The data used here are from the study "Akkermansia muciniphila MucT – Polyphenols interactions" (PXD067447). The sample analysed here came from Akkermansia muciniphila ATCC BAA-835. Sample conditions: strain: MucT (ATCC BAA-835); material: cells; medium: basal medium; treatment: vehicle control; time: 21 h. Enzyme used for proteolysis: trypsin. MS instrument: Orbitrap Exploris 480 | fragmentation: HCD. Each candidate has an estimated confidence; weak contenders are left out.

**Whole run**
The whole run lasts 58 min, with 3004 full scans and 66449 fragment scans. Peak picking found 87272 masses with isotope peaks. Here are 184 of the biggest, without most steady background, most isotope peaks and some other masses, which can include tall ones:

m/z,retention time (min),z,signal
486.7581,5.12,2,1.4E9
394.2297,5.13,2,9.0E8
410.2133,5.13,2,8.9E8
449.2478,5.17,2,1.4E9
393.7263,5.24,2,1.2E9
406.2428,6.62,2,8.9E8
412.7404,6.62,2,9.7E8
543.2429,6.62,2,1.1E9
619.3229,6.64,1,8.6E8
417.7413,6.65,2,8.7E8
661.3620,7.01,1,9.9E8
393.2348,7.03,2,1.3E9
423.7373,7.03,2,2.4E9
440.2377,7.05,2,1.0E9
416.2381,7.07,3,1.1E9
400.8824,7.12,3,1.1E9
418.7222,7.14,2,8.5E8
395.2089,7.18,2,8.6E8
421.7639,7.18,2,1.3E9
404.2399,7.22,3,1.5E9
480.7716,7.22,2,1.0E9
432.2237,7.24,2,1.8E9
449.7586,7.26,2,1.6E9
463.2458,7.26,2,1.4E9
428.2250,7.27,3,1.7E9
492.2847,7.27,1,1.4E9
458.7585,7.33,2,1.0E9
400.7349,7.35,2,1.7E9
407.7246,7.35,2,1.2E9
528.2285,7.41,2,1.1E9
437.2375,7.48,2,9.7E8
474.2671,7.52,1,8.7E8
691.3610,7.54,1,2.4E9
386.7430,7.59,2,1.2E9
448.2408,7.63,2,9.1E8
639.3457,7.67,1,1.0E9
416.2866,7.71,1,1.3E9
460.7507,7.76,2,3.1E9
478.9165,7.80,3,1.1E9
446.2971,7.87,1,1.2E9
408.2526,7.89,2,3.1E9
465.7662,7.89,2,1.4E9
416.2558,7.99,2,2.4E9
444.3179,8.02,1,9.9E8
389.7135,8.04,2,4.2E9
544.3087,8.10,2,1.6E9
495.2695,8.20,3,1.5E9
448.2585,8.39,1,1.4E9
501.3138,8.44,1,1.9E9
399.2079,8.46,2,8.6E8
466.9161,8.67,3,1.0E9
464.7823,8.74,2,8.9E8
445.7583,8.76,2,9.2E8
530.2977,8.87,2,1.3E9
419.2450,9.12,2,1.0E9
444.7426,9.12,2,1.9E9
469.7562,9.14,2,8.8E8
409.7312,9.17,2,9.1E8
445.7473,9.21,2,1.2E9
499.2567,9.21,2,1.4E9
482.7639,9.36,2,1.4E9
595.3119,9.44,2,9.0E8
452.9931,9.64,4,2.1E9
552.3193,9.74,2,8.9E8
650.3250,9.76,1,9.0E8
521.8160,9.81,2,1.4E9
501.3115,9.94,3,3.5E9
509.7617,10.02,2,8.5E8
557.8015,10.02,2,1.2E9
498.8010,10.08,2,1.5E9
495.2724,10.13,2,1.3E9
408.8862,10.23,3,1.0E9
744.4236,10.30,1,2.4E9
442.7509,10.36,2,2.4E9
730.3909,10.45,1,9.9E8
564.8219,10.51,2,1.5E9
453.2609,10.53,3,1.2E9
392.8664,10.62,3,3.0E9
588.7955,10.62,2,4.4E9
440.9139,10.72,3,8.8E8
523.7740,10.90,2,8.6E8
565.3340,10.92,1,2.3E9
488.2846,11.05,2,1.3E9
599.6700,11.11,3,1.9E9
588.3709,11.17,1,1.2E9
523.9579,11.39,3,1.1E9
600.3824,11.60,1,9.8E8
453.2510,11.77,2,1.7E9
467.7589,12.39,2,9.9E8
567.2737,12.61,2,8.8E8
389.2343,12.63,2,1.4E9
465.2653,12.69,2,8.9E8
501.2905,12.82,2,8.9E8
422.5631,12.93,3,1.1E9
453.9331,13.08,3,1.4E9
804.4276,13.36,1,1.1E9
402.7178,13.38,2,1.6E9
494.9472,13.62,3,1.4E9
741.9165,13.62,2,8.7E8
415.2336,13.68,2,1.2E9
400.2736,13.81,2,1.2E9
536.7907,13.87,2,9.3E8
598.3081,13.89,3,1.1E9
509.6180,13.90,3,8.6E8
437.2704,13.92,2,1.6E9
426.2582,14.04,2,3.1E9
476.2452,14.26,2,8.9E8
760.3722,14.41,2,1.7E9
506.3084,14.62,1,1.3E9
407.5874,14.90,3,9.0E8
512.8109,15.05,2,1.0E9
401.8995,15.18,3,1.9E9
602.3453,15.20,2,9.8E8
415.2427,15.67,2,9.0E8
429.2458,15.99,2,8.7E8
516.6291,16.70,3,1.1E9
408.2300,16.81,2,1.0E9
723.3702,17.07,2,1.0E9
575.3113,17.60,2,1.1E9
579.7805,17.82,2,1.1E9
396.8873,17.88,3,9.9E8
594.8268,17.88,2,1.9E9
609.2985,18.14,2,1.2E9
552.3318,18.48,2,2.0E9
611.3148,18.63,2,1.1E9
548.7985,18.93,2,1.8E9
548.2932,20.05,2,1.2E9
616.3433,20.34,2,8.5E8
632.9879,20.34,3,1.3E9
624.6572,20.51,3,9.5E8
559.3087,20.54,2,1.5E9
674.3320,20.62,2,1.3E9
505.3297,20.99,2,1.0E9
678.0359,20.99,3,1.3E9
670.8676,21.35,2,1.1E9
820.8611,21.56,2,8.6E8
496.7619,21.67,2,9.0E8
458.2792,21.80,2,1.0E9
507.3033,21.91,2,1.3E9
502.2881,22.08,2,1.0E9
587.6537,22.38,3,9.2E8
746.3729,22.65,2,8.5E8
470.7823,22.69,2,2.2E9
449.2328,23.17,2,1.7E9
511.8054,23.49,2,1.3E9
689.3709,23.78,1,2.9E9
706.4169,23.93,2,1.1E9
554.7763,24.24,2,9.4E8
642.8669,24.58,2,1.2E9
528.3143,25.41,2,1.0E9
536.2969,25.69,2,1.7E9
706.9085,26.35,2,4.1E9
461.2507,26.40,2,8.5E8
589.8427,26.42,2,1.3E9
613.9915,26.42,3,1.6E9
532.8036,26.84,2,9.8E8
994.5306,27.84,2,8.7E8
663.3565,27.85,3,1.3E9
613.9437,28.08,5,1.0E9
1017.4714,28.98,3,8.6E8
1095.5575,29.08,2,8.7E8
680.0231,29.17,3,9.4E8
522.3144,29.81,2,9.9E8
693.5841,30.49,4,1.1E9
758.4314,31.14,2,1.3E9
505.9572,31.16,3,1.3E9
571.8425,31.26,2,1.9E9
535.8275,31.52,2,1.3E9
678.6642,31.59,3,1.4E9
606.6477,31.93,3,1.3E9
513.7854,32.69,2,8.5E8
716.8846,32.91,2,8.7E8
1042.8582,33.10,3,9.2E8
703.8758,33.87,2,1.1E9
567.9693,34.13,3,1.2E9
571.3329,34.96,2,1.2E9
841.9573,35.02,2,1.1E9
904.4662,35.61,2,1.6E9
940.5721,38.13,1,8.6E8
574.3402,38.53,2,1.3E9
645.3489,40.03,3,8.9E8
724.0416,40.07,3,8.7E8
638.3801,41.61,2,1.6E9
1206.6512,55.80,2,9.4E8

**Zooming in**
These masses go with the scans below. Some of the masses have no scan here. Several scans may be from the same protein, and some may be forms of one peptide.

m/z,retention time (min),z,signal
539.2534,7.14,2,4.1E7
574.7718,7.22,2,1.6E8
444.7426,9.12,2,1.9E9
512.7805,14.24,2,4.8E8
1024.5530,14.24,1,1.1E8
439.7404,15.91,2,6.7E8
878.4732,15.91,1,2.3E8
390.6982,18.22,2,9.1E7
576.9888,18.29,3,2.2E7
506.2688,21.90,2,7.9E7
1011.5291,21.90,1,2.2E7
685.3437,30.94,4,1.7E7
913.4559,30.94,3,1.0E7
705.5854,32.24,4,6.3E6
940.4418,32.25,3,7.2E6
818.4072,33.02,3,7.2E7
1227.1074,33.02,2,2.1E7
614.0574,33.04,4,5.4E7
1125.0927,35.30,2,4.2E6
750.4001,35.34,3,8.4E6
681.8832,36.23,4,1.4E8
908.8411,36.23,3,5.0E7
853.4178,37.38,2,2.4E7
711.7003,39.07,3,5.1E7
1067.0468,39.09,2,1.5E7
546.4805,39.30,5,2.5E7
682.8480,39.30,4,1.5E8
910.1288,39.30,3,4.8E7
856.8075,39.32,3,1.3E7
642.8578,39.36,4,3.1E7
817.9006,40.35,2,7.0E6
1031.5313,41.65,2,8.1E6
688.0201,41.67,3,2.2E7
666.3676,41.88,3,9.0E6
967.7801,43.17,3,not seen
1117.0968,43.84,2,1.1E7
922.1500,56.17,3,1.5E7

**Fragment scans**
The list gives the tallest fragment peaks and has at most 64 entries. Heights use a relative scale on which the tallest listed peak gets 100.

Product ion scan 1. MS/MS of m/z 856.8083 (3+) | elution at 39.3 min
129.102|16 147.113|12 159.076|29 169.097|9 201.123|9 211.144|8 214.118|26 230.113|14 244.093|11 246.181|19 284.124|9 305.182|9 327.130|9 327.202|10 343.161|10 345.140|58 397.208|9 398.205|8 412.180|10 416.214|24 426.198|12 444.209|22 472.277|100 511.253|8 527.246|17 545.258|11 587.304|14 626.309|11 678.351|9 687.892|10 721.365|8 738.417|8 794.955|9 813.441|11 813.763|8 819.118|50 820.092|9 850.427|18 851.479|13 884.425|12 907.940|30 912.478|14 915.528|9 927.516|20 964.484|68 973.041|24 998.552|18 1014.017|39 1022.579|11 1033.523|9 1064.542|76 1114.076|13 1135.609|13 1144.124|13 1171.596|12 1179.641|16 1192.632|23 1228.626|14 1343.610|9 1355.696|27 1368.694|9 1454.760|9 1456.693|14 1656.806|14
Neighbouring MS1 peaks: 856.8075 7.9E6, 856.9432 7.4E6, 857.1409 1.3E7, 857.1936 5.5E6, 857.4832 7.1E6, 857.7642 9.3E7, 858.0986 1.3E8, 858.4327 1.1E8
Best candidate: IPADQVDQLLTPIFDREAIKSAK [90%]
Source protein: Pyruvate, phosphate dikinase (Amuc_1974, B2UNS1)
Ions assigned: 129.102 y(1)-H2O | 147.113 y(1) | 201.123 y(2)-NH3 | 211.144 b(2) | 305.182 y(3) | 397.208 b(4) | 687.892 y(12)^2 | 738.417 y(13)^2 | 794.955 y(14)^2 | 915.528 y(16)^2 | 973.041 y(17)^2 | 1022.579 y(18)^2 | 1135.609 y(20)-NH3^2 | 1144.124 y(20)^2 | 1179.641 y(21)^2
Likely co-fragmented peptide: TGADVTVLDNMVYGHAGALVDPEVK (3+), giving 159.076 b(2) | 230.113 b(3) | 246.181 y(2) | 345.140 b(4) | 444.209 b(5) | 472.277 y(4) | 545.258 b(6) | 587.304 y(5) | 927.516 y(9) | 998.552 y(10) | 1192.632 y(12) | 1355.696 y(13) | 1454.760 y(14)

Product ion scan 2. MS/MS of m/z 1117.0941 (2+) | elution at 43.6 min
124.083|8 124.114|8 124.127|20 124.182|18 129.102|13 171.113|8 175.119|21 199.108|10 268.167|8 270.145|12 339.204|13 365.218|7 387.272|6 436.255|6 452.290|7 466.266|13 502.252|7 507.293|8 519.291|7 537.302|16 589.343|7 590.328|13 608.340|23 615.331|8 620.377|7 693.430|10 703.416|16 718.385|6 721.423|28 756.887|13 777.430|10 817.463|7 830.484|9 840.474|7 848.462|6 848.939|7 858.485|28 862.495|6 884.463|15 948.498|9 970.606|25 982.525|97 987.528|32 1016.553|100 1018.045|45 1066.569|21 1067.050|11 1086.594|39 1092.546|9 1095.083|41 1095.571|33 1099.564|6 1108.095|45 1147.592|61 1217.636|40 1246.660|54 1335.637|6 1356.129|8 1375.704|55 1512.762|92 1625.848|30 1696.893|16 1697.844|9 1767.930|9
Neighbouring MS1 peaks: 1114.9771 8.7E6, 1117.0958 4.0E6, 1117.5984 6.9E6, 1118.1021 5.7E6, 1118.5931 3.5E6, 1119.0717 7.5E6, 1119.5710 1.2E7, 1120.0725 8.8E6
Best candidate: TPAPVAALHEVMPAAFNELVR [99%]
Source protein: Pyruvate, phosphate dikinase (Amuc_1974, B2UNS1)
Ions assigned: 171.113 a(2) | 175.119 y(1) | 199.108 b(2) | 268.167 internal APV | 270.145 b(3) | 339.204 internal APVA | 365.218 internal PAPV | 387.272 y(3) | 436.255 internal PAPVA | 452.290 internal PVAAL | 466.266 b(5) | 507.293 internal PAPVAA | 519.291 b(6)-H2O | 537.302 b(6) | 589.343 internal PVAALH | 590.328 b(7)-H2O | 608.340 b(7) | 693.430 a(8) | 703.416 b(8)-H2O | 721.423 b(8) | 756.887 y(13)^2 | 777.430 y(6) | 830.484 a(9) | 840.474 b(9)-H2O | 848.462 y(7) | 848.939 y(15)^2 | 858.485 b(9) | 884.463 y(16)^2 | 982.525 y(18)^2 | 987.528 b(10) | 1016.553 y(9) | 1018.045 y(19)^2 | 1066.569 y(20)^2 | 1086.594 b(11) | 1108.095 precursor-H2O^2 | 1147.592 y(10) | 1217.636 b(12) | 1246.660 y(11) | 1375.704 y(12) | 1512.762 y(13) | 1625.848 y(14) | 1696.893 y(15) | 1767.930 y(16)

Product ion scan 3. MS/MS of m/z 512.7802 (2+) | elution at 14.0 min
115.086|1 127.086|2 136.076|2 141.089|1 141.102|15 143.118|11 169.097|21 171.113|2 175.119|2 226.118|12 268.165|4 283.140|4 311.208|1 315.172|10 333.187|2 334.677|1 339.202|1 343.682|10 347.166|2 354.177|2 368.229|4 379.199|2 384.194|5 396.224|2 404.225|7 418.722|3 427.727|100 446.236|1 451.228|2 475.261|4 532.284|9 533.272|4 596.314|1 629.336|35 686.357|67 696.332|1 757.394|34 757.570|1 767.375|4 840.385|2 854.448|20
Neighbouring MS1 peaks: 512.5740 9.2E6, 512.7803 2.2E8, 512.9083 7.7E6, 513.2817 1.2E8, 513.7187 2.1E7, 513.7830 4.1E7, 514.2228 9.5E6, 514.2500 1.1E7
Best candidate: GLPAGPGAATGR [99%]
Source protein: Pyruvate, phosphate dikinase (Amuc_1974, B2UNS1)
Ions assigned: 141.102 internal PA-CO | 143.118 a(2) | 169.097 internal PA | 171.113 b(2) | 175.119 y(1) | 226.118 internal PAG | 268.165 b(3) | 283.140 internal AGPG | 311.208 a(4) | 315.172 y(7)^2 | 333.187 y(3) | 334.677 y(8)-H2O^2 | 339.202 b(4) | 343.682 y(8)^2 | 368.229 a(5) | 379.199 y(9)^2 | 396.224 b(5) | 404.225 y(4) | 418.722 y(10)-H2O^2 | 427.727 y(10)^2 | 451.228 internal PAGPGA | 475.261 y(5) | 532.284 y(6) | 629.336 y(7) | 686.357 y(8) | 757.394 y(9) | 854.448 y(10)
Likely co-fragmented peptide: ERVPNEDYSVGDR (3+), giving 347.166 y(3) | 446.236 y(4) | 596.314 b(5) | 696.332 y(6) | 840.385 b(7)

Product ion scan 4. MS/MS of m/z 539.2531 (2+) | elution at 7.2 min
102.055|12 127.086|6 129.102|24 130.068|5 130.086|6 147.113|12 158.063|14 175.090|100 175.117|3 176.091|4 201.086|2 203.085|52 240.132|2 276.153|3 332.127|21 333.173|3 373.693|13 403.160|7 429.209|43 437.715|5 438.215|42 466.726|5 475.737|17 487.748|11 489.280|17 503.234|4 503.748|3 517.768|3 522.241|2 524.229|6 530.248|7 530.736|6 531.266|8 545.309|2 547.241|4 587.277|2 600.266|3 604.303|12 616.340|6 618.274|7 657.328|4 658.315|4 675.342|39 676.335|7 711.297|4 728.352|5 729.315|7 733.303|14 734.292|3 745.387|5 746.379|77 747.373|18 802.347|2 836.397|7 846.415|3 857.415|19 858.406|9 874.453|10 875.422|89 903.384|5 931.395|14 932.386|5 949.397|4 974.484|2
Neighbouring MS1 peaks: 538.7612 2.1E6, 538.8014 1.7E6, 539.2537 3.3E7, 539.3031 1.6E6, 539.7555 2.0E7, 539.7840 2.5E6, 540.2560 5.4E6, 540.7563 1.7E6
Best candidate: CVEAADRGEK [99%]
Source protein: Pyruvate, phosphate dikinase (Amuc_1974, B2UNS1)
Ions assigned: 102.055 immonium E | 129.102 y(1)-H2O | 130.086 y(1)-NH3 | 147.113 y(1) | 175.090 a(2) | 176.091 a(2) iso1 | 201.086 internal EA | 203.085 b(2) | 276.153 y(2) | 332.127 b(3) | 333.173 y(3) | 373.693 y(7)^2 | 403.160 b(4) | 429.209 y(8)-H2O^2 | 438.215 y(8)^2 | 487.748 y(9)^2 | 489.280 y(4) | 530.248 precursor-H2O^2 | 530.736 precursor-NH3^2 | 587.277 y(5)-NH3 | 604.303 y(5) | 657.328 y(6)-H2O | 658.315 y(6)-NH3 | 675.342 y(6) | 746.379 y(7) | 802.347 b(8) | 857.415 y(8)-H2O | 875.422 y(8) | 931.395 b(9) | 974.484 y(9)

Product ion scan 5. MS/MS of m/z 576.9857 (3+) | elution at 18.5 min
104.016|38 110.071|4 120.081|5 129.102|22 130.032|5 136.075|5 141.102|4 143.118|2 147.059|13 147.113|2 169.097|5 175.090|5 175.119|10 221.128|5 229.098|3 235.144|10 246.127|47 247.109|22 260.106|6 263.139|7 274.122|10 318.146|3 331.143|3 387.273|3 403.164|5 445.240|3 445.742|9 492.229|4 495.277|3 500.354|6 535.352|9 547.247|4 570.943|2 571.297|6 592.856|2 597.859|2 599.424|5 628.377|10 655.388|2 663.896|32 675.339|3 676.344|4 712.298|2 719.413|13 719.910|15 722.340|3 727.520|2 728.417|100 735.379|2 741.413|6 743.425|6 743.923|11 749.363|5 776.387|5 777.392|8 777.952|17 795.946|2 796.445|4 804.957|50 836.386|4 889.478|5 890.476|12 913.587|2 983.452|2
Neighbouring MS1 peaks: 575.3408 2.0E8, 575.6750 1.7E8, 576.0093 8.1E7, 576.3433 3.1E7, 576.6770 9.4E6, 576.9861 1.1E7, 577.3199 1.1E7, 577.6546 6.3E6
Best candidate: C(+71.04)VEAADRGEKVLLVR [90%]
Source protein: Pyruvate, phosphate dikinase (Amuc_1974, B2UNS1)
Ions assigned: 147.059 a(1) | 175.119 y(1) | 246.127 a(2) | 274.122 b(2) | 387.273 y(3) | 403.164 b(3) | 500.354 y(4) | 592.856 y(10)^2 | 599.424 y(5) | 628.377 y(11)^2 | 655.388 y(12)-NH3^2 | 663.896 y(12)^2 | 719.413 y(13)-H2O^2 | 719.910 y(13)-NH3^2 | 727.520 y(6) | 728.417 y(13)^2 | 777.952 y(14)^2 | 913.587 y(8)

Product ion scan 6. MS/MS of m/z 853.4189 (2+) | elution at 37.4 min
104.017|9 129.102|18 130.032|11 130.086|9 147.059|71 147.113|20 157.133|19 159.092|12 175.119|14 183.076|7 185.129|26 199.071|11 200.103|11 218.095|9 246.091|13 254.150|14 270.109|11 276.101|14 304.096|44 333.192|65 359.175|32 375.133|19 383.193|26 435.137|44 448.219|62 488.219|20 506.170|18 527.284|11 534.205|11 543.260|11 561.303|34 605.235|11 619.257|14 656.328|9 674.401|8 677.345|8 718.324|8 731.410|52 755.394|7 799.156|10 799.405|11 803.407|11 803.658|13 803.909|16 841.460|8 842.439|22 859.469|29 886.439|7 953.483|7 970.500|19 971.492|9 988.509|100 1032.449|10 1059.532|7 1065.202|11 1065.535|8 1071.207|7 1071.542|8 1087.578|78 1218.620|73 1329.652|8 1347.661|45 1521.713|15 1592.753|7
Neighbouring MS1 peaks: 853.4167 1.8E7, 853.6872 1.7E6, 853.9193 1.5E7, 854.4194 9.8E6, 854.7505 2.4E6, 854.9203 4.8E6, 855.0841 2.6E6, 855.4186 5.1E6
Best candidate: IAC(+71.04)EMVEQGLIDWK [90%]
Source protein: Pyruvate, phosphate dikinase (Amuc_1974, B2UNS1)
Ions assigned: 129.102 y(1)-H2O | 130.086 y(1)-NH3 | 147.113 y(1) | 157.133 a(2) | 159.092 immonium W | 185.129 b(2) | 218.095 internal AC(+71.04)-CO | 246.091 internal AC(+71.04) | 276.101 internal C(+71.04)E-CO | 304.096 internal C(+71.04)E | 333.192 y(2) | 359.175 b(3) | 375.133 internal AC(+71.04)E | 435.137 internal C(+71.04)EM | 448.219 y(3) | 488.219 b(4) | 506.170 internal AC(+71.04)EM | 534.205 internal C(+71.04)EMV | 561.303 y(4) | 619.257 b(5) | 718.324 b(6) | 731.410 y(6) | 841.460 y(7)-H2O | 842.439 y(7)-NH3 | 859.469 y(7) | 970.500 y(8)-H2O | 971.492 y(8)-NH3 | 988.509 y(8) | 1032.449 b(9) | 1087.578 y(9) | 1218.620 y(10) | 1329.652 y(11)-H2O | 1347.661 y(11) | 1521.713 y(12) | 1592.753 y(13)

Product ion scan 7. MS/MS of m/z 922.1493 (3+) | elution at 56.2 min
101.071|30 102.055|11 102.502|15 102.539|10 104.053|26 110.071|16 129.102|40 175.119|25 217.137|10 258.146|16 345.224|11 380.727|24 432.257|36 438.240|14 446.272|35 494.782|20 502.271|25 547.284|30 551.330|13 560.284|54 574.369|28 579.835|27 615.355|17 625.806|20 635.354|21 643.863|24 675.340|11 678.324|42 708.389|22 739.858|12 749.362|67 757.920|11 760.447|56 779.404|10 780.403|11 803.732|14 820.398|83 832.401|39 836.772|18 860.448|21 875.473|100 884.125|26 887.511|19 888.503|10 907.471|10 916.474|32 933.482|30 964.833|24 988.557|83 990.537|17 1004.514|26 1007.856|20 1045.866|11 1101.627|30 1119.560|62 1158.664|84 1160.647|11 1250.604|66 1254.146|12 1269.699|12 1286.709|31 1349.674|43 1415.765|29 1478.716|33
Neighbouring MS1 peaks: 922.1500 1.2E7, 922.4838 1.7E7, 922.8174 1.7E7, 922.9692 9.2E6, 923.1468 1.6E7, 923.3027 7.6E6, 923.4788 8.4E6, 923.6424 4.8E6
Best candidate: TGVAAFRIACEMVEQGLIDWKTAVR [99%]
Source protein: Pyruvate, phosphate dikinase (Amuc_1974, B2UNS1)
Ions assigned: 101.071 immonium Q | 102.055 immonium E | 104.053 immonium M | 175.119 y(1) | 258.146 b(3) | 345.224 y(3) | 380.727 y(6)^2 | 438.240 y(7)^2 | 446.272 y(4) | 494.782 y(8)^2 | 547.284 b(6) | 551.330 y(9)^2 | 560.284 b(11)^2 | 574.369 y(5) | 579.835 y(10)^2 | 625.806 b(12)^2 | 635.354 y(11)-NH3^2 | 643.863 y(11)^2 | 675.340 b(13)^2 | 708.389 y(12)^2 | 739.858 b(14)^2 | 757.920 y(13)^2 | 760.447 y(6) | 832.401 b(16)^2 | 875.473 y(7) | 887.511 b(9) | 916.474 precursor-NH3^3 | 988.557 y(8) | 1119.560 b(11) | 1158.664 y(10) | 1250.604 b(12) | 1254.146 y(22)^2 | 1269.699 y(11)-NH3 | 1286.709 y(11) | 1349.674 b(13) | 1415.765 y(12) | 1478.716 b(14)

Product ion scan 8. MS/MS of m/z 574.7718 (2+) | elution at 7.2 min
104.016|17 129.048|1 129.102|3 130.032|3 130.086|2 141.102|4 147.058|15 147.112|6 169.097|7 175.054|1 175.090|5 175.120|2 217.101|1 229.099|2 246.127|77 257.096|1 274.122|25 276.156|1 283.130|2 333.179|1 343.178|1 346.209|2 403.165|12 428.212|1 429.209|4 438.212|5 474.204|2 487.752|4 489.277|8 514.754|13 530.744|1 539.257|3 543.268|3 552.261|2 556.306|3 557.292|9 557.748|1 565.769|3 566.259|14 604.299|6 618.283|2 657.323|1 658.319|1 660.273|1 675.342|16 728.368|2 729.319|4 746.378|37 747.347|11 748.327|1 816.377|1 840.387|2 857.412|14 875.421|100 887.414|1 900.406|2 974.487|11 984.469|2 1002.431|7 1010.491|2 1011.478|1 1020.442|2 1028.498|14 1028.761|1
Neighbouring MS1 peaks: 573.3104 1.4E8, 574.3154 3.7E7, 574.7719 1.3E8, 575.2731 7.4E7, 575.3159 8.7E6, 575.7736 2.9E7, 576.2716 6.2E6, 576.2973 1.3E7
Against scan 4, this peptide measures about 71.04 Da heavier. Recurring here: scan 4's y(4), y(5), y(6), y(7), y(8), y(8)^2, y(9) and y(9)^2. Shifted by that mass: that scan's b(2) to 274.122, b(3) to 403.165, b(4) to 474.204, b(9) to 1002.431.
Best candidate: C(+71.04)VEAADRGEK [90%]
Source protein: Pyruvate, phosphate dikinase (Amuc_1974, B2UNS1)
Ions assigned: 129.102 y(1)-H2O | 130.086 y(1)-NH3 | 147.058 a(1) | 147.112 y(1) | 246.127 a(2) | 274.122 b(2) | 276.156 y(2) | 333.179 y(3) | 403.165 b(3) | 429.209 y(8)-H2O^2 | 438.212 y(8)^2 | 474.204 b(4) | 487.752 y(9)^2 | 489.277 y(4) | 565.769 precursor-H2O^2 | 566.259 precursor-NH3^2 | 604.299 y(5) | 657.323 y(6)-H2O | 658.319 y(6)-NH3 | 660.273 b(6) | 675.342 y(6) | 728.368 y(7)-H2O | 746.378 y(7) | 816.377 b(7) | 857.412 y(8)-H2O | 875.421 y(8) | 974.487 y(9) | 1002.431 b(9)

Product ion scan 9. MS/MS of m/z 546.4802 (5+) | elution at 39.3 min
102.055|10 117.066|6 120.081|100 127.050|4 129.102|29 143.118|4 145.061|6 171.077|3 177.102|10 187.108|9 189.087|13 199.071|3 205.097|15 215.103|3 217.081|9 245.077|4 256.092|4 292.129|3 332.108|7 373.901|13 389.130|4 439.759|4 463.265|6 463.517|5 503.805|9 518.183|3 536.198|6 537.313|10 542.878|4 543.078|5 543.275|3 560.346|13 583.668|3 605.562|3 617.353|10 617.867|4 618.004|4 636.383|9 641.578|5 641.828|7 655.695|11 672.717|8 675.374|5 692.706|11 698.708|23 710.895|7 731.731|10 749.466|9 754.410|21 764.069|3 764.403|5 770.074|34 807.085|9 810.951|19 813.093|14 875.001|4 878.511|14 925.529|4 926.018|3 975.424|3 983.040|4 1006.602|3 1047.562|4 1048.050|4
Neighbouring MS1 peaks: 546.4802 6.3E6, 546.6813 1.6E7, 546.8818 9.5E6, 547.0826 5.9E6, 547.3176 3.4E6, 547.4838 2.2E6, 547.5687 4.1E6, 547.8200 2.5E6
Best candidate: FGSEDVEDTKLSADDLKELVSRFK [99%]
Source protein: Pyruvate, phosphate dikinase (Amuc_1974, B2UNS1)
Ions assigned: 102.055 immonium E | 117.066 internal GS-CO | 120.081 immonium F | 127.050 internal GS-H2O | 129.102 y(1)-H2O | 145.061 internal GS | 177.102 a(2) | 187.108 internal VS | 189.087 internal SE-CO | 199.071 internal SE-H2O | 205.097 b(2) | 215.103 internal DV | 217.081 internal SE | 245.077 internal ED | 292.129 b(3) | 332.108 internal SED | 373.901 y(9)^3 | 389.130 internal GSED | 439.759 y(7)^2 | 503.805 y(8)^2 | 518.183 b(5)-H2O | 536.198 b(5) | 537.313 y(4) | 542.878 precursor-H2O^5 | 543.078 precursor-NH3^5 | 543.275 precursor-NH3^5 iso1 | 560.346 y(9)^2 | 583.668 y(15)^3 | 617.353 y(16)^3 | 617.867 y(10)^2 | 636.383 y(5) | 655.695 y(17)^3 | 675.374 y(11)^2 | 698.708 y(18)^3 | 710.895 y(12)^2 | 731.731 y(19)^3 | 749.466 y(6) | 754.410 y(13)^2 | 770.074 y(20)^3 | 810.951 y(14)^2 | 813.093 y(21)^3 | 875.001 y(15)^2 | 878.511 y(7) | 925.529 y(16)^2 | 983.040 y(17)^2 | 1006.602 y(8) | 1047.562 y(18)^2

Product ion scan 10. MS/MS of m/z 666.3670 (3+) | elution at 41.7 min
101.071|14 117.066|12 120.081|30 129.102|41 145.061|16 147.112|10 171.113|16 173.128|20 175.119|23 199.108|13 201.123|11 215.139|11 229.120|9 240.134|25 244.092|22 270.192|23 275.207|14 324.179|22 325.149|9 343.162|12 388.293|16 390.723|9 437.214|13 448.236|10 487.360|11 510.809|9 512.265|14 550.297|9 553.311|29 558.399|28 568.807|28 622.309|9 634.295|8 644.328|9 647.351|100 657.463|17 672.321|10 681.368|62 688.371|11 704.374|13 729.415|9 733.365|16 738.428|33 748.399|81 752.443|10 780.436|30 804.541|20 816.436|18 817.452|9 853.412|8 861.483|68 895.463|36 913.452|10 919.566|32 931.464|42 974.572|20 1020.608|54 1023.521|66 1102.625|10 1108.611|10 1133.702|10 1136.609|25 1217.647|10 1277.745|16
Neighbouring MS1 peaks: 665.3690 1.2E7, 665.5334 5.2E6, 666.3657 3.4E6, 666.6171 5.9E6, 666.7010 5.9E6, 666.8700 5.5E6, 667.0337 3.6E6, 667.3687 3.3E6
Best candidate: RIPADQVDQLLTPIFDR [99%]
Source protein: Pyruvate, phosphate dikinase (Amuc_1974, B2UNS1)
Ions assigned: 101.071 immonium Q | 120.081 immonium F | 171.113 internal TP-CO | 175.119 y(1) | 199.108 internal TP | 215.139 internal LT | 244.092 internal DQ | 270.192 b(2) | 324.179 y(5)^2 | 343.162 internal DQV | 390.723 b(7)^2 | 437.214 y(3) | 448.236 b(8)^2 | 512.265 b(9)^2 | 550.297 y(4) | 553.311 b(5) | 568.807 b(10)^2 | 647.351 y(5) | 681.368 b(6) | 748.399 y(6) | 752.443 a(7) | 780.436 b(7) | 861.483 y(7) | 895.463 b(8) | 974.572 y(8) | 1023.521 b(9) | 1102.625 y(9) | 1108.611 a(10) | 1136.609 b(10) | 1217.647 y(10)
Likely co-fragmented peptide: GSLNGASFRVPTPTGSLTDFVAVLKK (4+), giving 145.061 b(2) | 147.112 y(1) | 275.207 y(2) | 388.293 y(3) | 487.360 y(4) | 558.399 y(5) | 657.463 y(6) | 919.566 y(8) | 1020.608 y(9) | 1277.745 y(12)

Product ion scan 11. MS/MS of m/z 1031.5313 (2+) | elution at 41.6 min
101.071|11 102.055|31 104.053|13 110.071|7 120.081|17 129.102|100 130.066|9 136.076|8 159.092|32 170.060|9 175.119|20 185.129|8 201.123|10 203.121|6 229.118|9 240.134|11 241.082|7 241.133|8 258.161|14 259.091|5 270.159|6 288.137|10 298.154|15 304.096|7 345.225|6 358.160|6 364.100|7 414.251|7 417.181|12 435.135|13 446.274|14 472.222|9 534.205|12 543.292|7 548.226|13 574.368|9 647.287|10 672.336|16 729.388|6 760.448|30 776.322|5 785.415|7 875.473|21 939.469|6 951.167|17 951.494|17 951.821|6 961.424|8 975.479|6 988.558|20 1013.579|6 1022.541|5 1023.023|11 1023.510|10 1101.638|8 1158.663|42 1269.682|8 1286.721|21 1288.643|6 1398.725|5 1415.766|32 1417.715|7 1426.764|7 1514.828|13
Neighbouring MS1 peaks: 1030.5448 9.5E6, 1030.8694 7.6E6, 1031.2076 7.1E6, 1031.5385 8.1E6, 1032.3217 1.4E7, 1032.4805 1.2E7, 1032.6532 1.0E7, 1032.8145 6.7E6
Against scan 7, this peptide measures about 702.38 Da lighter. The peaks in common include scan 7's y(4), y(5), y(6), y(7), y(8), y(10), y(11) and y(12). Shifted by that mass: scan 7's b(9) to 185.129 (b(2) here), b(11) to 417.181 (b(4) here), b(12) to 548.226 (b(5) here), b(13) to 647.287 (b(6) here).
Best candidate: IACEMVEQGLIDWKTAVR [99%]
Source protein: Pyruvate, phosphate dikinase (Amuc_1974, B2UNS1)
Ions assigned: 101.071 immonium Q | 102.055 immonium E | 104.053 immonium M | 159.092 immonium W | 175.119 y(1) | 185.129 b(2) | 201.123 internal VE-CO | 229.118 internal VE | 288.137 b(3) | 304.096 internal ACE | 345.225 y(3) | 364.100 internal CEM | 417.181 b(4) | 435.135 internal ACEM | 446.274 y(4) | 543.292 internal IDWK | 548.226 b(5) | 574.368 y(5) | 647.287 b(6) | 760.448 y(6) | 875.473 y(7) | 939.469 y(16)^2 | 961.424 b(9) | 988.558 y(8) | 1023.023 precursor-NH3^2 | 1101.638 y(9) | 1158.663 y(10) | 1269.682 y(11)-NH3 | 1286.721 y(11) | 1398.725 y(12)-NH3 | 1415.766 y(12) | 1514.828 y(13)

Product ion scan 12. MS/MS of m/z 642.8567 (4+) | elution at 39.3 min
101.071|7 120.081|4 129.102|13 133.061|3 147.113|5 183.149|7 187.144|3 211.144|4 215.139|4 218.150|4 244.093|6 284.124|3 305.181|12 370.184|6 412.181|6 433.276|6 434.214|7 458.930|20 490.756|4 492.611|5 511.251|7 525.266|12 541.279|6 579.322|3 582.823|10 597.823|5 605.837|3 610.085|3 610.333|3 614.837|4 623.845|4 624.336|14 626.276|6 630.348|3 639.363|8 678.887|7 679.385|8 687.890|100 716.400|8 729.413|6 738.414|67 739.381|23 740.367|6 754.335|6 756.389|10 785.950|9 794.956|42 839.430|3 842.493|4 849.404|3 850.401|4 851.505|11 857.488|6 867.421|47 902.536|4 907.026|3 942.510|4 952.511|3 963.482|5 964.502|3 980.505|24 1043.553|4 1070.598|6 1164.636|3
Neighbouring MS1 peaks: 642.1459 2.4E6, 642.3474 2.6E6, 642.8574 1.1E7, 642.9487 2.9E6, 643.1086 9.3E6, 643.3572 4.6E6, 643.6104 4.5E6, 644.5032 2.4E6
The same neutral mass as scan 1, in a different charge state and at about the same time. Recurring here: scan 1's b(2), y(1), y(3), y(12)^2, y(13)^2 and y(14)^2.
Best candidate: IPADQVDQLLTPIFDREAIKSAK [95%]
Source protein: Pyruvate, phosphate dikinase (Amuc_1974, B2UNS1)
Ions assigned: 101.071 immonium Q | 120.081 immonium F | 129.102 y(1)-H2O | 147.113 y(1) | 183.149 a(2) | 187.144 internal LT-CO | 211.144 b(2) | 215.139 internal LT | 218.150 y(2) | 244.093 internal DQ | 284.124 internal PAD | 305.181 y(3) | 412.181 internal PADQ | 433.276 y(4) | 458.930 y(12)^3 | 492.611 y(13)^3 | 511.251 internal PADQV | 525.266 b(5) | 582.823 y(10)^2 | 624.336 b(6) | 626.276 internal PADQVD | 639.363 y(11)^2 | 678.887 y(12)-H2O^2 | 679.385 y(12)-H2O^2 iso1 | 687.890 y(12)^2 | 729.413 y(7)-NH3 | 738.414 y(13)^2 | 785.950 y(14)-H2O^2 | 794.956 y(14)^2 | 839.430 a(8) | 842.493 y(15)-H2O^2 | 849.404 b(8)-H2O | 850.401 b(8)-NH3 | 851.505 y(15)^2 | 867.421 b(8) | 902.536 y(8) | 952.511 a(9) | 963.482 b(9)-NH3 | 980.505 b(9) | 1164.636 y(10)

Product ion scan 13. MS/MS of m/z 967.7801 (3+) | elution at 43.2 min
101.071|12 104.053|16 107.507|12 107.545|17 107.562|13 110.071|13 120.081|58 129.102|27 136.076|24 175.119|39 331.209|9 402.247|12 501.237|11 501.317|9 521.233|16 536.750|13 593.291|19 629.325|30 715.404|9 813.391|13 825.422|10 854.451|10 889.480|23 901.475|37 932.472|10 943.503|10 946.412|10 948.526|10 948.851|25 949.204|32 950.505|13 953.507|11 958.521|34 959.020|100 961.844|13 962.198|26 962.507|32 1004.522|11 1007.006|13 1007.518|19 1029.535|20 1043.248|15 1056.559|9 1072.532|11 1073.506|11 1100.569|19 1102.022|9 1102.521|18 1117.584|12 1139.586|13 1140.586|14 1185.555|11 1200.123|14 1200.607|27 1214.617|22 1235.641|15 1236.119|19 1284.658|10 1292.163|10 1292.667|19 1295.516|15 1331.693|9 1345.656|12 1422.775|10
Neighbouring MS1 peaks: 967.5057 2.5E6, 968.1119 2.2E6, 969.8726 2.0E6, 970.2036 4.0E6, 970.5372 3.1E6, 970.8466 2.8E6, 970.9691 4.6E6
Best candidate: NPASGENEFYGEFLMNAQGEDVVAGVR via the M+1 peak [90%]
Source protein: Pyruvate, phosphate dikinase (Amuc_1974, B2UNS1)
Ions assigned: 101.071 immonium Q | 104.053 immonium M | 120.081 immonium F | 136.076 immonium Y | 175.119 y(1) | 331.209 y(3) | 402.247 y(4) | 501.317 y(5) | 715.404 y(7) | 901.475 y(9) | 1029.535 y(10) | 1100.569 y(11) | 1214.617 y(12) | 1295.516 b(12) | 1345.656 y(13)

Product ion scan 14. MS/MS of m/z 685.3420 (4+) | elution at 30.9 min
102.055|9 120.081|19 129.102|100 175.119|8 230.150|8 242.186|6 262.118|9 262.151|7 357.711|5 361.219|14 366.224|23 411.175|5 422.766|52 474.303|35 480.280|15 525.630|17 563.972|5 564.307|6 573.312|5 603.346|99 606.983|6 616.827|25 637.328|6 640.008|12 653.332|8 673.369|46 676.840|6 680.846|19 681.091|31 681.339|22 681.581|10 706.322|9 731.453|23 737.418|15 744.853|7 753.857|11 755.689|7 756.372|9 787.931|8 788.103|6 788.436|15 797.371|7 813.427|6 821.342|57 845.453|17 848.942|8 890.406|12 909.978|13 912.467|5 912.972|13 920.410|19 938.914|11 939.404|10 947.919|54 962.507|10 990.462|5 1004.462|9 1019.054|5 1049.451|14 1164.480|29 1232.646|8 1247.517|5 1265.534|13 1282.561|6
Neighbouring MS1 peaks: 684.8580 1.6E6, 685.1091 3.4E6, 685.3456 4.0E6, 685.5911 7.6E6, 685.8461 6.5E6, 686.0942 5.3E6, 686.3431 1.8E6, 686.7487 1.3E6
Best candidate: ERFGSEDVEDTKLSADDLKELVSR [99%]
Source protein: Pyruvate, phosphate dikinase (Amuc_1974, B2UNS1)
Ions assigned: 102.055 a(1) | 120.081 immonium F | 175.119 y(1) | 230.150 internal TK | 242.186 internal KL | 262.151 y(2) | 357.711 y(6)-NH3^2 | 361.219 y(3) | 366.224 y(6)^2 | 411.175 b(7)^2 | 422.766 y(7)^2 | 474.303 y(4) | 480.280 y(8)^2 | 525.630 y(14)^3 | 563.972 y(15)^3 | 564.307 y(10)-H2O^2 | 573.312 y(10)^2 | 603.346 y(5) | 606.983 y(16)^3 | 616.827 y(11)^2 | 640.008 y(17)^3 | 673.369 y(12)^2 | 680.846 precursor-H2O^4 | 681.091 precursor-NH3^4 | 681.339 precursor-NH3^4 iso1 | 706.322 b(6) | 737.418 y(13)^2 | 744.853 b(13)-H2O^2 | 753.857 b(13)^2 | 755.689 b(20)^3 | 797.371 b(14)^2 | 821.342 b(7) | 845.453 y(15)^2 | 890.406 b(16)^2 | 909.978 y(16)^2 | 920.410 b(8) | 938.914 b(17)-H2O^2 | 939.404 b(17)-NH3^2 | 947.919 b(17)^2 | 1004.462 b(18)^2 | 1049.451 b(9) | 1164.480 b(10) | 1232.646 y(11) | 1247.517 b(11)-H2O | 1265.534 b(11)

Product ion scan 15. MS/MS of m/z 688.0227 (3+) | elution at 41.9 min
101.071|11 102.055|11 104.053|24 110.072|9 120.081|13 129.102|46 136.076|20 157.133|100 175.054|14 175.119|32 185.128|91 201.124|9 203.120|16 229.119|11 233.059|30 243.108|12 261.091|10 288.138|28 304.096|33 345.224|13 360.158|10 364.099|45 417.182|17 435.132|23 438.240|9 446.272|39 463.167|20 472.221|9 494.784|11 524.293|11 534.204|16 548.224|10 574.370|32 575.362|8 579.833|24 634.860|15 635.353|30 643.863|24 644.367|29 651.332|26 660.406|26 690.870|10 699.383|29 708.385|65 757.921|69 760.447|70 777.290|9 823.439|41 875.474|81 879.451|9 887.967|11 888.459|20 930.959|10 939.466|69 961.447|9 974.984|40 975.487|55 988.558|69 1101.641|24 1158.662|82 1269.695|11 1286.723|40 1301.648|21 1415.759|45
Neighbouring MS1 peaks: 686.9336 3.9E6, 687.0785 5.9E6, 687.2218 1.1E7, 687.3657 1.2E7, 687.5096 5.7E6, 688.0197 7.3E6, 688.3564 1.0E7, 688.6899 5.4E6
Same neutral mass as scan 11, in a different charge state and at about the same time. The peaks in common include that scan's y(6), y(7), y(8), y(9), y(10), y(11), y(12) and y(16)^2.
Best candidate: IACEMVEQGLIDWKTAVR [99%]
Source protein: Pyruvate, phosphate dikinase (Amuc_1974, B2UNS1)
Ions assigned: 101.071 immonium Q | 102.055 immonium E | 104.053 immonium M | 157.133 a(2) | 175.054 internal AC | 175.119 y(1) | 185.128 b(2) | 201.124 internal VE-CO | 229.119 internal VE | 233.059 internal CE | 261.091 internal EM | 288.138 b(3) | 304.096 internal ACE | 345.224 y(3) | 360.158 internal EMV | 364.099 internal CEM | 417.182 b(4) | 438.240 y(7)^2 | 446.272 y(4) | 463.167 internal CEMV | 494.784 y(8)^2 | 548.224 b(5) | 574.370 y(5) | 579.833 y(10)^2 | 634.860 y(11)-H2O^2 | 635.353 y(11)-NH3^2 | 643.863 y(11)^2 | 644.367 y(11)^2 iso1 | 699.383 y(12)-H2O^2 | 708.385 y(12)^2 | 757.921 y(13)^2 | 760.447 y(6) | 823.439 y(14)^2 | 875.474 y(7) | 879.451 y(15)-NH3^2 | 887.967 y(15)^2 | 930.959 y(16)-NH3^2 | 939.466 y(16)^2 | 974.984 y(17)^2 | 975.487 y(17)^2 iso1 | 988.558 y(8) | 1101.641 y(9) | 1158.662 y(10) | 1269.695 y(11)-NH3 | 1286.723 y(11) | 1415.759 y(12)

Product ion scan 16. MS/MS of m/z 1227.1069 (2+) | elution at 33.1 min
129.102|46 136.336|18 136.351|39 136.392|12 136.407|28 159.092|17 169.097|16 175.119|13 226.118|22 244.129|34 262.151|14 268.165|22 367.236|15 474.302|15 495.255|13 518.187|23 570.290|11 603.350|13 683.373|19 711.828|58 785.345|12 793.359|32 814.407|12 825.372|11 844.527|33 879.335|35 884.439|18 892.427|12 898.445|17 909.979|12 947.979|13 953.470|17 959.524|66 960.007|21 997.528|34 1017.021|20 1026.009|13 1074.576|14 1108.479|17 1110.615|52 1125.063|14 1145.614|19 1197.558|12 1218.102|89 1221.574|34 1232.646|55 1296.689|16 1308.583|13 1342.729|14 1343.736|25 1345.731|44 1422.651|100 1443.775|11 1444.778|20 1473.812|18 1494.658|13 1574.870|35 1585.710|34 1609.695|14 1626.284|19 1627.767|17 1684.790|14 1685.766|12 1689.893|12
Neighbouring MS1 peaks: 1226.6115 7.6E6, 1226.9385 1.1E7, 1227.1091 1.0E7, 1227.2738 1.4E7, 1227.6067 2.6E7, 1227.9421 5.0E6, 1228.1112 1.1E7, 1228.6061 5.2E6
Compared with scan 9, this peptide measures about 275.17 Da lighter. Moved by the same mass, divided by the ion's charge: scan 9's y(4) to 262.151 (y(2) here), y(6) to 474.302 (y(4) here), y(7) to 603.350 (y(5) here), y(18)^2 to 909.979 (y(16)^2 here).
Best candidate: FGSEDVEDTKLSADDLKELVSR [99%]
Source protein: Pyruvate, phosphate dikinase (Amuc_1974, B2UNS1)
Ions assigned: 175.119 y(1) | 262.151 y(2) | 474.302 y(4) | 518.187 b(5)-H2O | 603.350 y(5) | 844.527 y(7) | 879.335 b(8) | 909.979 y(16)^2 | 1017.021 y(18)^2 | 1074.576 y(9) | 1108.479 b(10) | 1125.063 y(20)^2 | 1145.614 y(10) | 1218.102 precursor-H2O^2 | 1221.574 b(11) | 1232.646 y(11) | 1308.583 b(12) | 1345.731 y(12) | 1473.812 y(13) | 1494.658 b(14) | 1574.870 y(14) | 1609.695 b(15) | 1689.893 y(15)

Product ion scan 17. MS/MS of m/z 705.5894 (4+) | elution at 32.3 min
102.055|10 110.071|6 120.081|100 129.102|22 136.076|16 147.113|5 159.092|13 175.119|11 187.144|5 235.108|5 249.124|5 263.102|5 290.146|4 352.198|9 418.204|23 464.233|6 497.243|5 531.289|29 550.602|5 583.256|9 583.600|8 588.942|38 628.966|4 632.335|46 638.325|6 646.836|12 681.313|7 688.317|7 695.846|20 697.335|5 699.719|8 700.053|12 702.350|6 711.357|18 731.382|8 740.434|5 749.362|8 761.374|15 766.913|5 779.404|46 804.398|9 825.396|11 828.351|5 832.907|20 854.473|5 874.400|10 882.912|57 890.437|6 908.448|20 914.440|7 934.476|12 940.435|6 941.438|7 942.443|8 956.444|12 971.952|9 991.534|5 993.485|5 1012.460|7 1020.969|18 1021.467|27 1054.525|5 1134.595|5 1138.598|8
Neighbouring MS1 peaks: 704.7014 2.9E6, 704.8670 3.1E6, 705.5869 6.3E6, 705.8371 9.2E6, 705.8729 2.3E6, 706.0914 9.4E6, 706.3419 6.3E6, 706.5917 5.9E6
Best candidate: IREVLENHFHDMQDFEFTIQDR [99%]
Source protein: Pyruvate, phosphate dikinase (Amuc_1974, B2UNS1)
Ions assigned: 102.055 immonium E | 110.071 immonium H | 120.081 immonium F | 175.119 y(1) | 235.108 internal DF-CO | 249.124 internal FT | 263.102 internal DF | 290.146 y(2) | 418.204 y(3) | 464.233 b(11)^3 | 531.289 y(4) | 550.602 b(13)^3 | 588.942 b(14)^3 | 632.335 y(5) | 695.846 b(11)^2 | 740.434 b(6) | 761.374 b(12)^2 | 779.404 y(6) | 825.396 b(13)^2 | 854.473 b(7) | 874.400 b(14)-NH3^2 | 882.912 b(14)^2 | 890.437 y(7)-H2O | 908.448 y(7) | 956.444 b(15)^2 | 991.534 b(8) | 1012.460 b(16)-NH3^2 | 1020.969 b(16)^2 | 1021.467 b(16)^2 iso1 | 1138.598 b(9)

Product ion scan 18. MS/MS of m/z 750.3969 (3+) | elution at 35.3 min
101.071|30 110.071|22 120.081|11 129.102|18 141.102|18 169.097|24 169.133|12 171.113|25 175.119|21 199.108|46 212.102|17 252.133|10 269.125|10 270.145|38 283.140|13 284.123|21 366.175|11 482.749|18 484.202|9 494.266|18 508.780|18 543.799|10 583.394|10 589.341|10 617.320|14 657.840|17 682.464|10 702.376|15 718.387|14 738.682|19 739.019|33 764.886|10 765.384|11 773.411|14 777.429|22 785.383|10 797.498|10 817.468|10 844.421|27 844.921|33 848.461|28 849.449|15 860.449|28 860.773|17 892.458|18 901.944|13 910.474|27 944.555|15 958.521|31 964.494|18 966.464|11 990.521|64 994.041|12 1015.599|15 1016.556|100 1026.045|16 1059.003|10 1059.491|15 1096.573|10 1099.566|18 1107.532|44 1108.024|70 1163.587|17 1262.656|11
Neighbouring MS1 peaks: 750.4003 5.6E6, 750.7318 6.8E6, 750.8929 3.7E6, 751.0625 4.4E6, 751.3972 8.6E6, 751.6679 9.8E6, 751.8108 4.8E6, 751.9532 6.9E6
Relative to scan 2, this peptide measures about 16.00 Da heavier. Recurring here: scan 2's b(2), b(3), y(1), y(6), y(7) and y(9). Moved by the same mass, divided by the ion's charge: scan 2's y(10) to 1163.587, y(11) to 1262.656, y(13)^2 to 764.886, y(16)^2 to 892.458, y(18)^2 to 990.521.
Best candidate: TPAPVAALHEVM(+15.99)PAAFNELVR [99%]
Source protein: Pyruvate, phosphate dikinase (Amuc_1974, B2UNS1)
Ions assigned: 110.071 immonium H | 120.081 immonium F | 171.113 a(2) | 175.119 y(1) | 199.108 b(2) | 252.133 b(3)-H2O | 270.145 b(3) | 366.175 internal HEV | 494.266 b(10)^2 | 508.780 y(9)^2 | 543.799 b(11)^2 | 589.341 internal PVAALH | 617.320 b(12)^2 | 764.886 y(13)^2 | 765.384 y(13)^2 iso1 | 777.429 y(6) | 848.461 y(7) | 892.458 y(16)^2 | 958.521 y(18)-CH4SO^2 | 990.521 y(18)^2 | 994.041 y(19)-CH4SO^2 | 1016.556 y(9) | 1026.045 y(19)^2 | 1163.587 y(10) | 1262.656 y(11)

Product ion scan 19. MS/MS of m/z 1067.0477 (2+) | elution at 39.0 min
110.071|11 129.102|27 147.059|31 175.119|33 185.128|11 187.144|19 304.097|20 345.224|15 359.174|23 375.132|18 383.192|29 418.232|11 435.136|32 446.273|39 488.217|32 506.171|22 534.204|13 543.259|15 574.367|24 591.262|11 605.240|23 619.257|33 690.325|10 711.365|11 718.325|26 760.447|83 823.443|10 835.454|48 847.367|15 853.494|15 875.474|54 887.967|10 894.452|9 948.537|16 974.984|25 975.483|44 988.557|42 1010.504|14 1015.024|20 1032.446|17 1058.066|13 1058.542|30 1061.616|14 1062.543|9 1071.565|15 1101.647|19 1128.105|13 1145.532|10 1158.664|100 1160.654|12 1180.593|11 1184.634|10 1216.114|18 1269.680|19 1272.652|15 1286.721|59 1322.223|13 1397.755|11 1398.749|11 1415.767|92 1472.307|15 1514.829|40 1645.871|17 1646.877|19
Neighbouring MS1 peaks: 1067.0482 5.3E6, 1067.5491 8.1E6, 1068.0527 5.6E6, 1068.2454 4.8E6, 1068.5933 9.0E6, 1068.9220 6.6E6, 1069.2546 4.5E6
Compared with scan 11, this peptide measures about 71.03 Da heavier. Shared peaks include scan 11's y(6), y(7), y(8), y(9), y(10), y(11), y(12) and y(13). Shifted by that mass: scan 11's b(3) to 359.174, b(4) to 488.217, b(5) to 619.257, b(6) to 718.325, b(9) to 1032.446.
Best candidate: IAC(+71.04)EMVEQGLIDWKTAVR [90%]
Source protein: Pyruvate, phosphate dikinase (Amuc_1974, B2UNS1)
Ions assigned: 175.119 y(1) | 185.128 b(2) | 304.097 internal C(+71.04)E | 345.224 y(3) | 359.174 b(3) | 375.132 internal AC(+71.04)E | 435.136 internal C(+71.04)EM | 446.273 y(4) | 488.217 b(4) | 506.171 internal AC(+71.04)EM | 534.204 internal C(+71.04)EMV | 574.367 y(5) | 591.262 a(5) | 619.257 b(5) | 718.325 b(6) | 760.447 y(6) | 823.443 y(14)^2 | 847.367 b(7) | 875.474 y(7) | 887.967 y(15)^2 | 974.984 y(16)^2 | 975.483 y(16)^2 iso1 | 988.557 y(8) | 1010.504 y(17)^2 | 1032.446 b(9) | 1101.647 y(9) | 1145.532 b(10) | 1158.664 y(10) | 1286.721 y(11) | 1397.755 y(12)-H2O | 1398.749 y(12)-NH3 | 1415.767 y(12) | 1514.829 y(13) | 1645.871 y(14) | 1646.877 y(14) iso1

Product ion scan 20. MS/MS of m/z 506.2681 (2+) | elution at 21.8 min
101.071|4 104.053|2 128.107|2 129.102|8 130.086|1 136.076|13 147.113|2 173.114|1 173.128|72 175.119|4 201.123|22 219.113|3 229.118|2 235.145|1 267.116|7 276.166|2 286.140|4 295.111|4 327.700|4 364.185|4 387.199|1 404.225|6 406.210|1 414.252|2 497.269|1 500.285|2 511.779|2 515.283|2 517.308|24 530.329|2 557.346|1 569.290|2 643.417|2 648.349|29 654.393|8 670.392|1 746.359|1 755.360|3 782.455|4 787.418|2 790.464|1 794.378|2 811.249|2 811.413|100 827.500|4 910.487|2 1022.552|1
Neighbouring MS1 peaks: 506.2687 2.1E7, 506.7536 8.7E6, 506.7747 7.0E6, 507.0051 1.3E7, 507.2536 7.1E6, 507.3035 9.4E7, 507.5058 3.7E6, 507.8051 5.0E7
Best candidate: TVYMLQTR [99%]
Source protein: Pyruvate, phosphate dikinase (Amuc_1974, B2UNS1)
Ions assigned: 101.071 immonium Q | 104.053 immonium M | 136.076 immonium Y | 173.128 a(2) | 175.119 y(1) | 201.123 b(2) | 267.116 internal YM-CO | 276.166 y(2) | 295.111 internal YM | 364.185 b(3) | 387.199 y(3)-NH3 | 404.225 y(3) | 406.210 y(6)^2 | 500.285 y(4)-NH3 | 517.308 y(4) | 648.349 y(5) | 811.413 y(6) | 910.487 y(7)

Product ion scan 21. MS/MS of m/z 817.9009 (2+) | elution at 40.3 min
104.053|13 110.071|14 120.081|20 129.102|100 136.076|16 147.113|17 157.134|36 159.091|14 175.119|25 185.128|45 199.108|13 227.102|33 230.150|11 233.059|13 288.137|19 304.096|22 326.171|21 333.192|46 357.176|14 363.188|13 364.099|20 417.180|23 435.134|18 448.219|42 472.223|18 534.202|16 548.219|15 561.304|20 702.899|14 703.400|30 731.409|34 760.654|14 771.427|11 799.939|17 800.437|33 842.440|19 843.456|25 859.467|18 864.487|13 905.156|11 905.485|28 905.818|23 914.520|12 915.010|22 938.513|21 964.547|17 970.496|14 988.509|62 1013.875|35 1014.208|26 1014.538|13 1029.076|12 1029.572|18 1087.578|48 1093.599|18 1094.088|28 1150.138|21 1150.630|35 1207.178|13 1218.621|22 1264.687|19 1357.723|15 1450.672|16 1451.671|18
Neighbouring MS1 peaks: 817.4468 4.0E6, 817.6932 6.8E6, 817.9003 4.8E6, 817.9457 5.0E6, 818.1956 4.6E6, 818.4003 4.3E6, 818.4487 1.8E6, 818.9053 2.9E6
Relative to scan 6, this peptide measures about 71.04 Da lighter. Recurring here: that scan's y(2), y(3), y(4), y(6), y(7), y(8), y(9) and y(10). Shifted by that mass: scan 6's b(3) to 288.137, b(4) to 417.180, b(5) to 548.219, y(12) to 1450.672.
Best candidate: IACEMVEQGLIDWK [99%]
Source protein: Pyruvate, phosphate dikinase (Amuc_1974, B2UNS1)
Ions assigned: 104.053 immonium M | 129.102 y(1)-H2O | 147.113 y(1) | 157.134 a(2) | 159.091 immonium W | 185.128 b(2) | 288.137 b(3) | 304.096 internal ACE | 333.192 y(2) | 357.176 internal VEQ | 364.099 internal CEM | 417.180 b(4) | 435.134 internal ACEM | 448.219 y(3) | 548.219 b(5) | 561.304 y(4) | 731.409 y(6) | 842.440 y(7)-NH3 | 859.467 y(7) | 970.496 y(8)-H2O | 988.509 y(8) | 1087.578 y(9) | 1218.621 y(10) | 1450.672 y(12) | 1451.671 y(12) iso1

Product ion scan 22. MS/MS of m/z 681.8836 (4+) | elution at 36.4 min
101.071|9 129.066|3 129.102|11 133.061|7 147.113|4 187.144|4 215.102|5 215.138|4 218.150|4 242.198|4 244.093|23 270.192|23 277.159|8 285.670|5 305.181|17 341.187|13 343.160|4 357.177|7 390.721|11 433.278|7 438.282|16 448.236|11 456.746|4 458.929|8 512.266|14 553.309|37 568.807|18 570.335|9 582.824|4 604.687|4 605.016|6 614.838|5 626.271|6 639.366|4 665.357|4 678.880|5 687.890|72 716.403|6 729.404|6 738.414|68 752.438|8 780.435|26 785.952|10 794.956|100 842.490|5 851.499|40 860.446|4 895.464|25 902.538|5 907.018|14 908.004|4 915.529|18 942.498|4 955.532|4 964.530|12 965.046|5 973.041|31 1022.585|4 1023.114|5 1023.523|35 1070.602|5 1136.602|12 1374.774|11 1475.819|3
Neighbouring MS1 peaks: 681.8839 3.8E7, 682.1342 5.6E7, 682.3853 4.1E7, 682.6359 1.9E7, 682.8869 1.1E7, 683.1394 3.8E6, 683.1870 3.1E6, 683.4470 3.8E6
Compared with scan 1, this peptide measures about 156.10 Da heavier. The peaks in common include that scan's y(1), y(3), y(12)^2, y(13)^2, y(14)^2, y(16)^2, y(17)^2 and y(18)^2. Moved by the same mass: that scan's b(4) to 553.309 (b(5) here).
Best candidate: RIPADQVDQLLTPIFDREAIKSAK [99%]
Source protein: Pyruvate, phosphate dikinase (Amuc_1974, B2UNS1)
Ions assigned: 101.071 immonium Q | 129.102 y(1)-H2O | 147.113 y(1) | 187.144 internal LT-CO | 215.102 internal VD | 215.138 internal LT | 218.150 y(2) | 242.198 a(2) | 244.093 internal DQ | 270.192 b(2) | 277.159 b(5)^2 | 305.181 y(3) | 341.187 b(6)^2 | 343.160 internal DQV | 357.177 internal DQL | 390.721 b(7)^2 | 433.278 y(4) | 438.282 b(4) | 448.236 b(8)^2 | 458.929 y(12)^3 | 512.266 b(9)^2 | 553.309 b(5) | 568.807 b(10)^2 | 582.824 y(10)^2 | 639.366 y(11)^2 | 678.880 y(12)-H2O^2 | 687.890 y(12)^2 | 738.414 y(13)^2 | 752.438 a(7) | 780.435 b(7) | 785.952 y(14)-H2O^2 | 794.956 y(14)^2 | 842.490 y(15)-H2O^2 | 851.499 y(15)^2 | 895.464 b(8) | 902.538 y(8) | 907.018 y(16)-NH3^2 | 915.529 y(16)^2 | 964.530 y(17)-NH3^2 | 973.041 y(17)^2 | 1022.585 y(18)^2 | 1023.523 b(9) | 1136.602 b(10) | 1374.774 y(12) | 1475.819 y(13)

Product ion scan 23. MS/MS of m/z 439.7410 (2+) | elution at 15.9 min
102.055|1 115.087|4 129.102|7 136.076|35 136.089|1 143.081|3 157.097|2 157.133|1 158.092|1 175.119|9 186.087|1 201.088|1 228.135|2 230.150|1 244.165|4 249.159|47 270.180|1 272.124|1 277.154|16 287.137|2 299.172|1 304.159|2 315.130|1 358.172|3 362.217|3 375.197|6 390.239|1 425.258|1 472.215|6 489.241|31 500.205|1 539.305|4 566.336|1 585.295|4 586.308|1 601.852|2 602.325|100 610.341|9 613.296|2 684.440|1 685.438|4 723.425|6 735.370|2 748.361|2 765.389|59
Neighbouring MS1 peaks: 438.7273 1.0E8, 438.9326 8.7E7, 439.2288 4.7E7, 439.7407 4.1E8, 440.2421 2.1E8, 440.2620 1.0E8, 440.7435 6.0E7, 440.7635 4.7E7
Best candidate: IYLNAER [99%]
Source protein: Pyruvate, phosphate dikinase (Amuc_1974, B2UNS1)
Ions assigned: 102.055 immonium E | 136.076 immonium Y | 158.092 y(1)-NH3 | 175.119 y(1) | 186.087 internal NA | 201.088 internal AE | 228.135 internal LN | 249.159 a(2) | 277.154 b(2) | 287.137 y(2)-NH3 | 299.172 internal LNA | 304.159 y(2) | 315.130 internal NAE | 358.172 y(3)-NH3 | 375.197 y(3) | 390.239 b(3) | 472.215 y(4)-NH3 | 489.241 y(4) | 585.295 y(5)-NH3 | 602.325 y(5) | 748.361 y(6)-NH3 | 765.389 y(6)
Likely co-fragmented peptide: GVLANLHR (2+), giving 157.097 b(2) | 270.180 b(3) | 425.258 y(3) | 539.305 y(4) | 610.341 y(5) | 723.425 y(6)

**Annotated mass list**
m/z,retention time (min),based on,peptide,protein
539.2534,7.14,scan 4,CVEAADRGEK,"Pyruvate, phosphate dikinase (B2UNS1)"
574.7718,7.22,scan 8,C(+71.04)VEAADRGEK,"Pyruvate, phosphate dikinase (B2UNS1)"
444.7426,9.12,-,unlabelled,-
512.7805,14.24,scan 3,GLPAGPGAATGR,"Pyruvate, phosphate dikinase (B2UNS1)"
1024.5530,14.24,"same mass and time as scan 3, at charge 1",GLPAGPGAATGR,"Pyruvate, phosphate dikinase (B2UNS1)"
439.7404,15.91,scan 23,IYLNAER,"Pyruvate, phosphate dikinase (B2UNS1)"
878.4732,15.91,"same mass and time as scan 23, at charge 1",IYLNAER,"Pyruvate, phosphate dikinase (B2UNS1)"
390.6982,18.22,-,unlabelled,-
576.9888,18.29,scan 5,C(+71.04)VEAADRGEKVLLVR,"Pyruvate, phosphate dikinase (B2UNS1)"
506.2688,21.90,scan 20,TVYMLQTR,"Pyruvate, phosphate dikinase (B2UNS1)"
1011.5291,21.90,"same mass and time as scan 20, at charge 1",TVYMLQTR,"Pyruvate, phosphate dikinase (B2UNS1)"
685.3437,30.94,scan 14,ERFGSEDVEDTKLSADDLKELVSR,"Pyruvate, phosphate dikinase (B2UNS1)"
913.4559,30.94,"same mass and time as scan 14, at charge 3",ERFGSEDVEDTKLSADDLKELVSR,"Pyruvate, phosphate dikinase (B2UNS1)"
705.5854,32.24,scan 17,IREVLENHFHDMQDFEFTIQDR,"Pyruvate, phosphate dikinase (B2UNS1)"
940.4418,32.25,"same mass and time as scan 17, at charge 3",IREVLENHFHDMQDFEFTIQDR,"Pyruvate, phosphate dikinase (B2UNS1)"
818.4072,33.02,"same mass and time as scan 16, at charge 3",FGSEDVEDTKLSADDLKELVSR,"Pyruvate, phosphate dikinase (B2UNS1)"
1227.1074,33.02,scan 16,FGSEDVEDTKLSADDLKELVSR,"Pyruvate, phosphate dikinase (B2UNS1)"
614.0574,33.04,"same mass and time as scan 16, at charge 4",FGSEDVEDTKLSADDLKELVSR,"Pyruvate, phosphate dikinase (B2UNS1)"
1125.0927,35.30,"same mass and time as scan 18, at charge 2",TPAPVAALHEVM(+15.99)PAAFNELVR,"Pyruvate, phosphate dikinase (B2UNS1)"
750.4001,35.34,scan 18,TPAPVAALHEVM(+15.99)PAAFNELVR,"Pyruvate, phosphate dikinase (B2UNS1)"
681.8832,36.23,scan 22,RIPADQVDQLLTPIFDREAIKSAK,"Pyruvate, phosphate dikinase (B2UNS1)"
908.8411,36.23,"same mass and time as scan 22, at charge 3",RIPADQVDQLLTPIFDREAIKSAK,"Pyruvate, phosphate dikinase (B2UNS1)"
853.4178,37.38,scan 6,IAC(+71.04)EMVEQGLIDWK,"Pyruvate, phosphate dikinase (B2UNS1)"
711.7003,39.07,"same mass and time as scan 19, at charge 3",IAC(+71.04)EMVEQGLIDWKTAVR,"Pyruvate, phosphate dikinase (B2UNS1)"
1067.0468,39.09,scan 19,IAC(+71.04)EMVEQGLIDWKTAVR,"Pyruvate, phosphate dikinase (B2UNS1)"
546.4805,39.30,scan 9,FGSEDVEDTKLSADDLKELVSRFK,"Pyruvate, phosphate dikinase (B2UNS1)"
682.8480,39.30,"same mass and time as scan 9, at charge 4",FGSEDVEDTKLSADDLKELVSRFK,"Pyruvate, phosphate dikinase (B2UNS1)"
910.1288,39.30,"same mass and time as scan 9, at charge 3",FGSEDVEDTKLSADDLKELVSRFK,"Pyruvate, phosphate dikinase (B2UNS1)"
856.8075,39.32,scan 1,IPADQVDQLLTPIFDREAIKSAK,"Pyruvate, phosphate dikinase (B2UNS1)"
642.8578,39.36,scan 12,IPADQVDQLLTPIFDREAIKSAK,"Pyruvate, phosphate dikinase (B2UNS1)"
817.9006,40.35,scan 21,IACEMVEQGLIDWK,"Pyruvate, phosphate dikinase (B2UNS1)"
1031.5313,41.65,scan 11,IACEMVEQGLIDWKTAVR,"Pyruvate, phosphate dikinase (B2UNS1)"
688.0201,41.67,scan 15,IACEMVEQGLIDWKTAVR,"Pyruvate, phosphate dikinase (B2UNS1)"
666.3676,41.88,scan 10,RIPADQVDQLLTPIFDR,"Pyruvate, phosphate dikinase (B2UNS1)"
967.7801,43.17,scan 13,NPASGENEFYGEFLMNAQGEDVVAGVR via the M+1 peak,"Pyruvate, phosphate dikinase (B2UNS1)"
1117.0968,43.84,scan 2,TPAPVAALHEVMPAAFNELVR,"Pyruvate, phosphate dikinase (B2UNS1)"
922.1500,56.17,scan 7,TGVAAFRIACEMVEQGLIDWKTAVR,"Pyruvate, phosphate dikinase (B2UNS1)"

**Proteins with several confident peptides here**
- Scans 1, 2, 3, 4, 5, 6, 7, 8, 9, 10, 11, 12, 13, 14, 15, 16, 17, 18, 19, 20, 21, 22 and 23: 17 peptides of Pyruvate, phosphate dikinase (Amuc_1974, B2UNS1). These scans cover residues 184-209, 284-361, 366-414 and 419-452 of its 914 residues.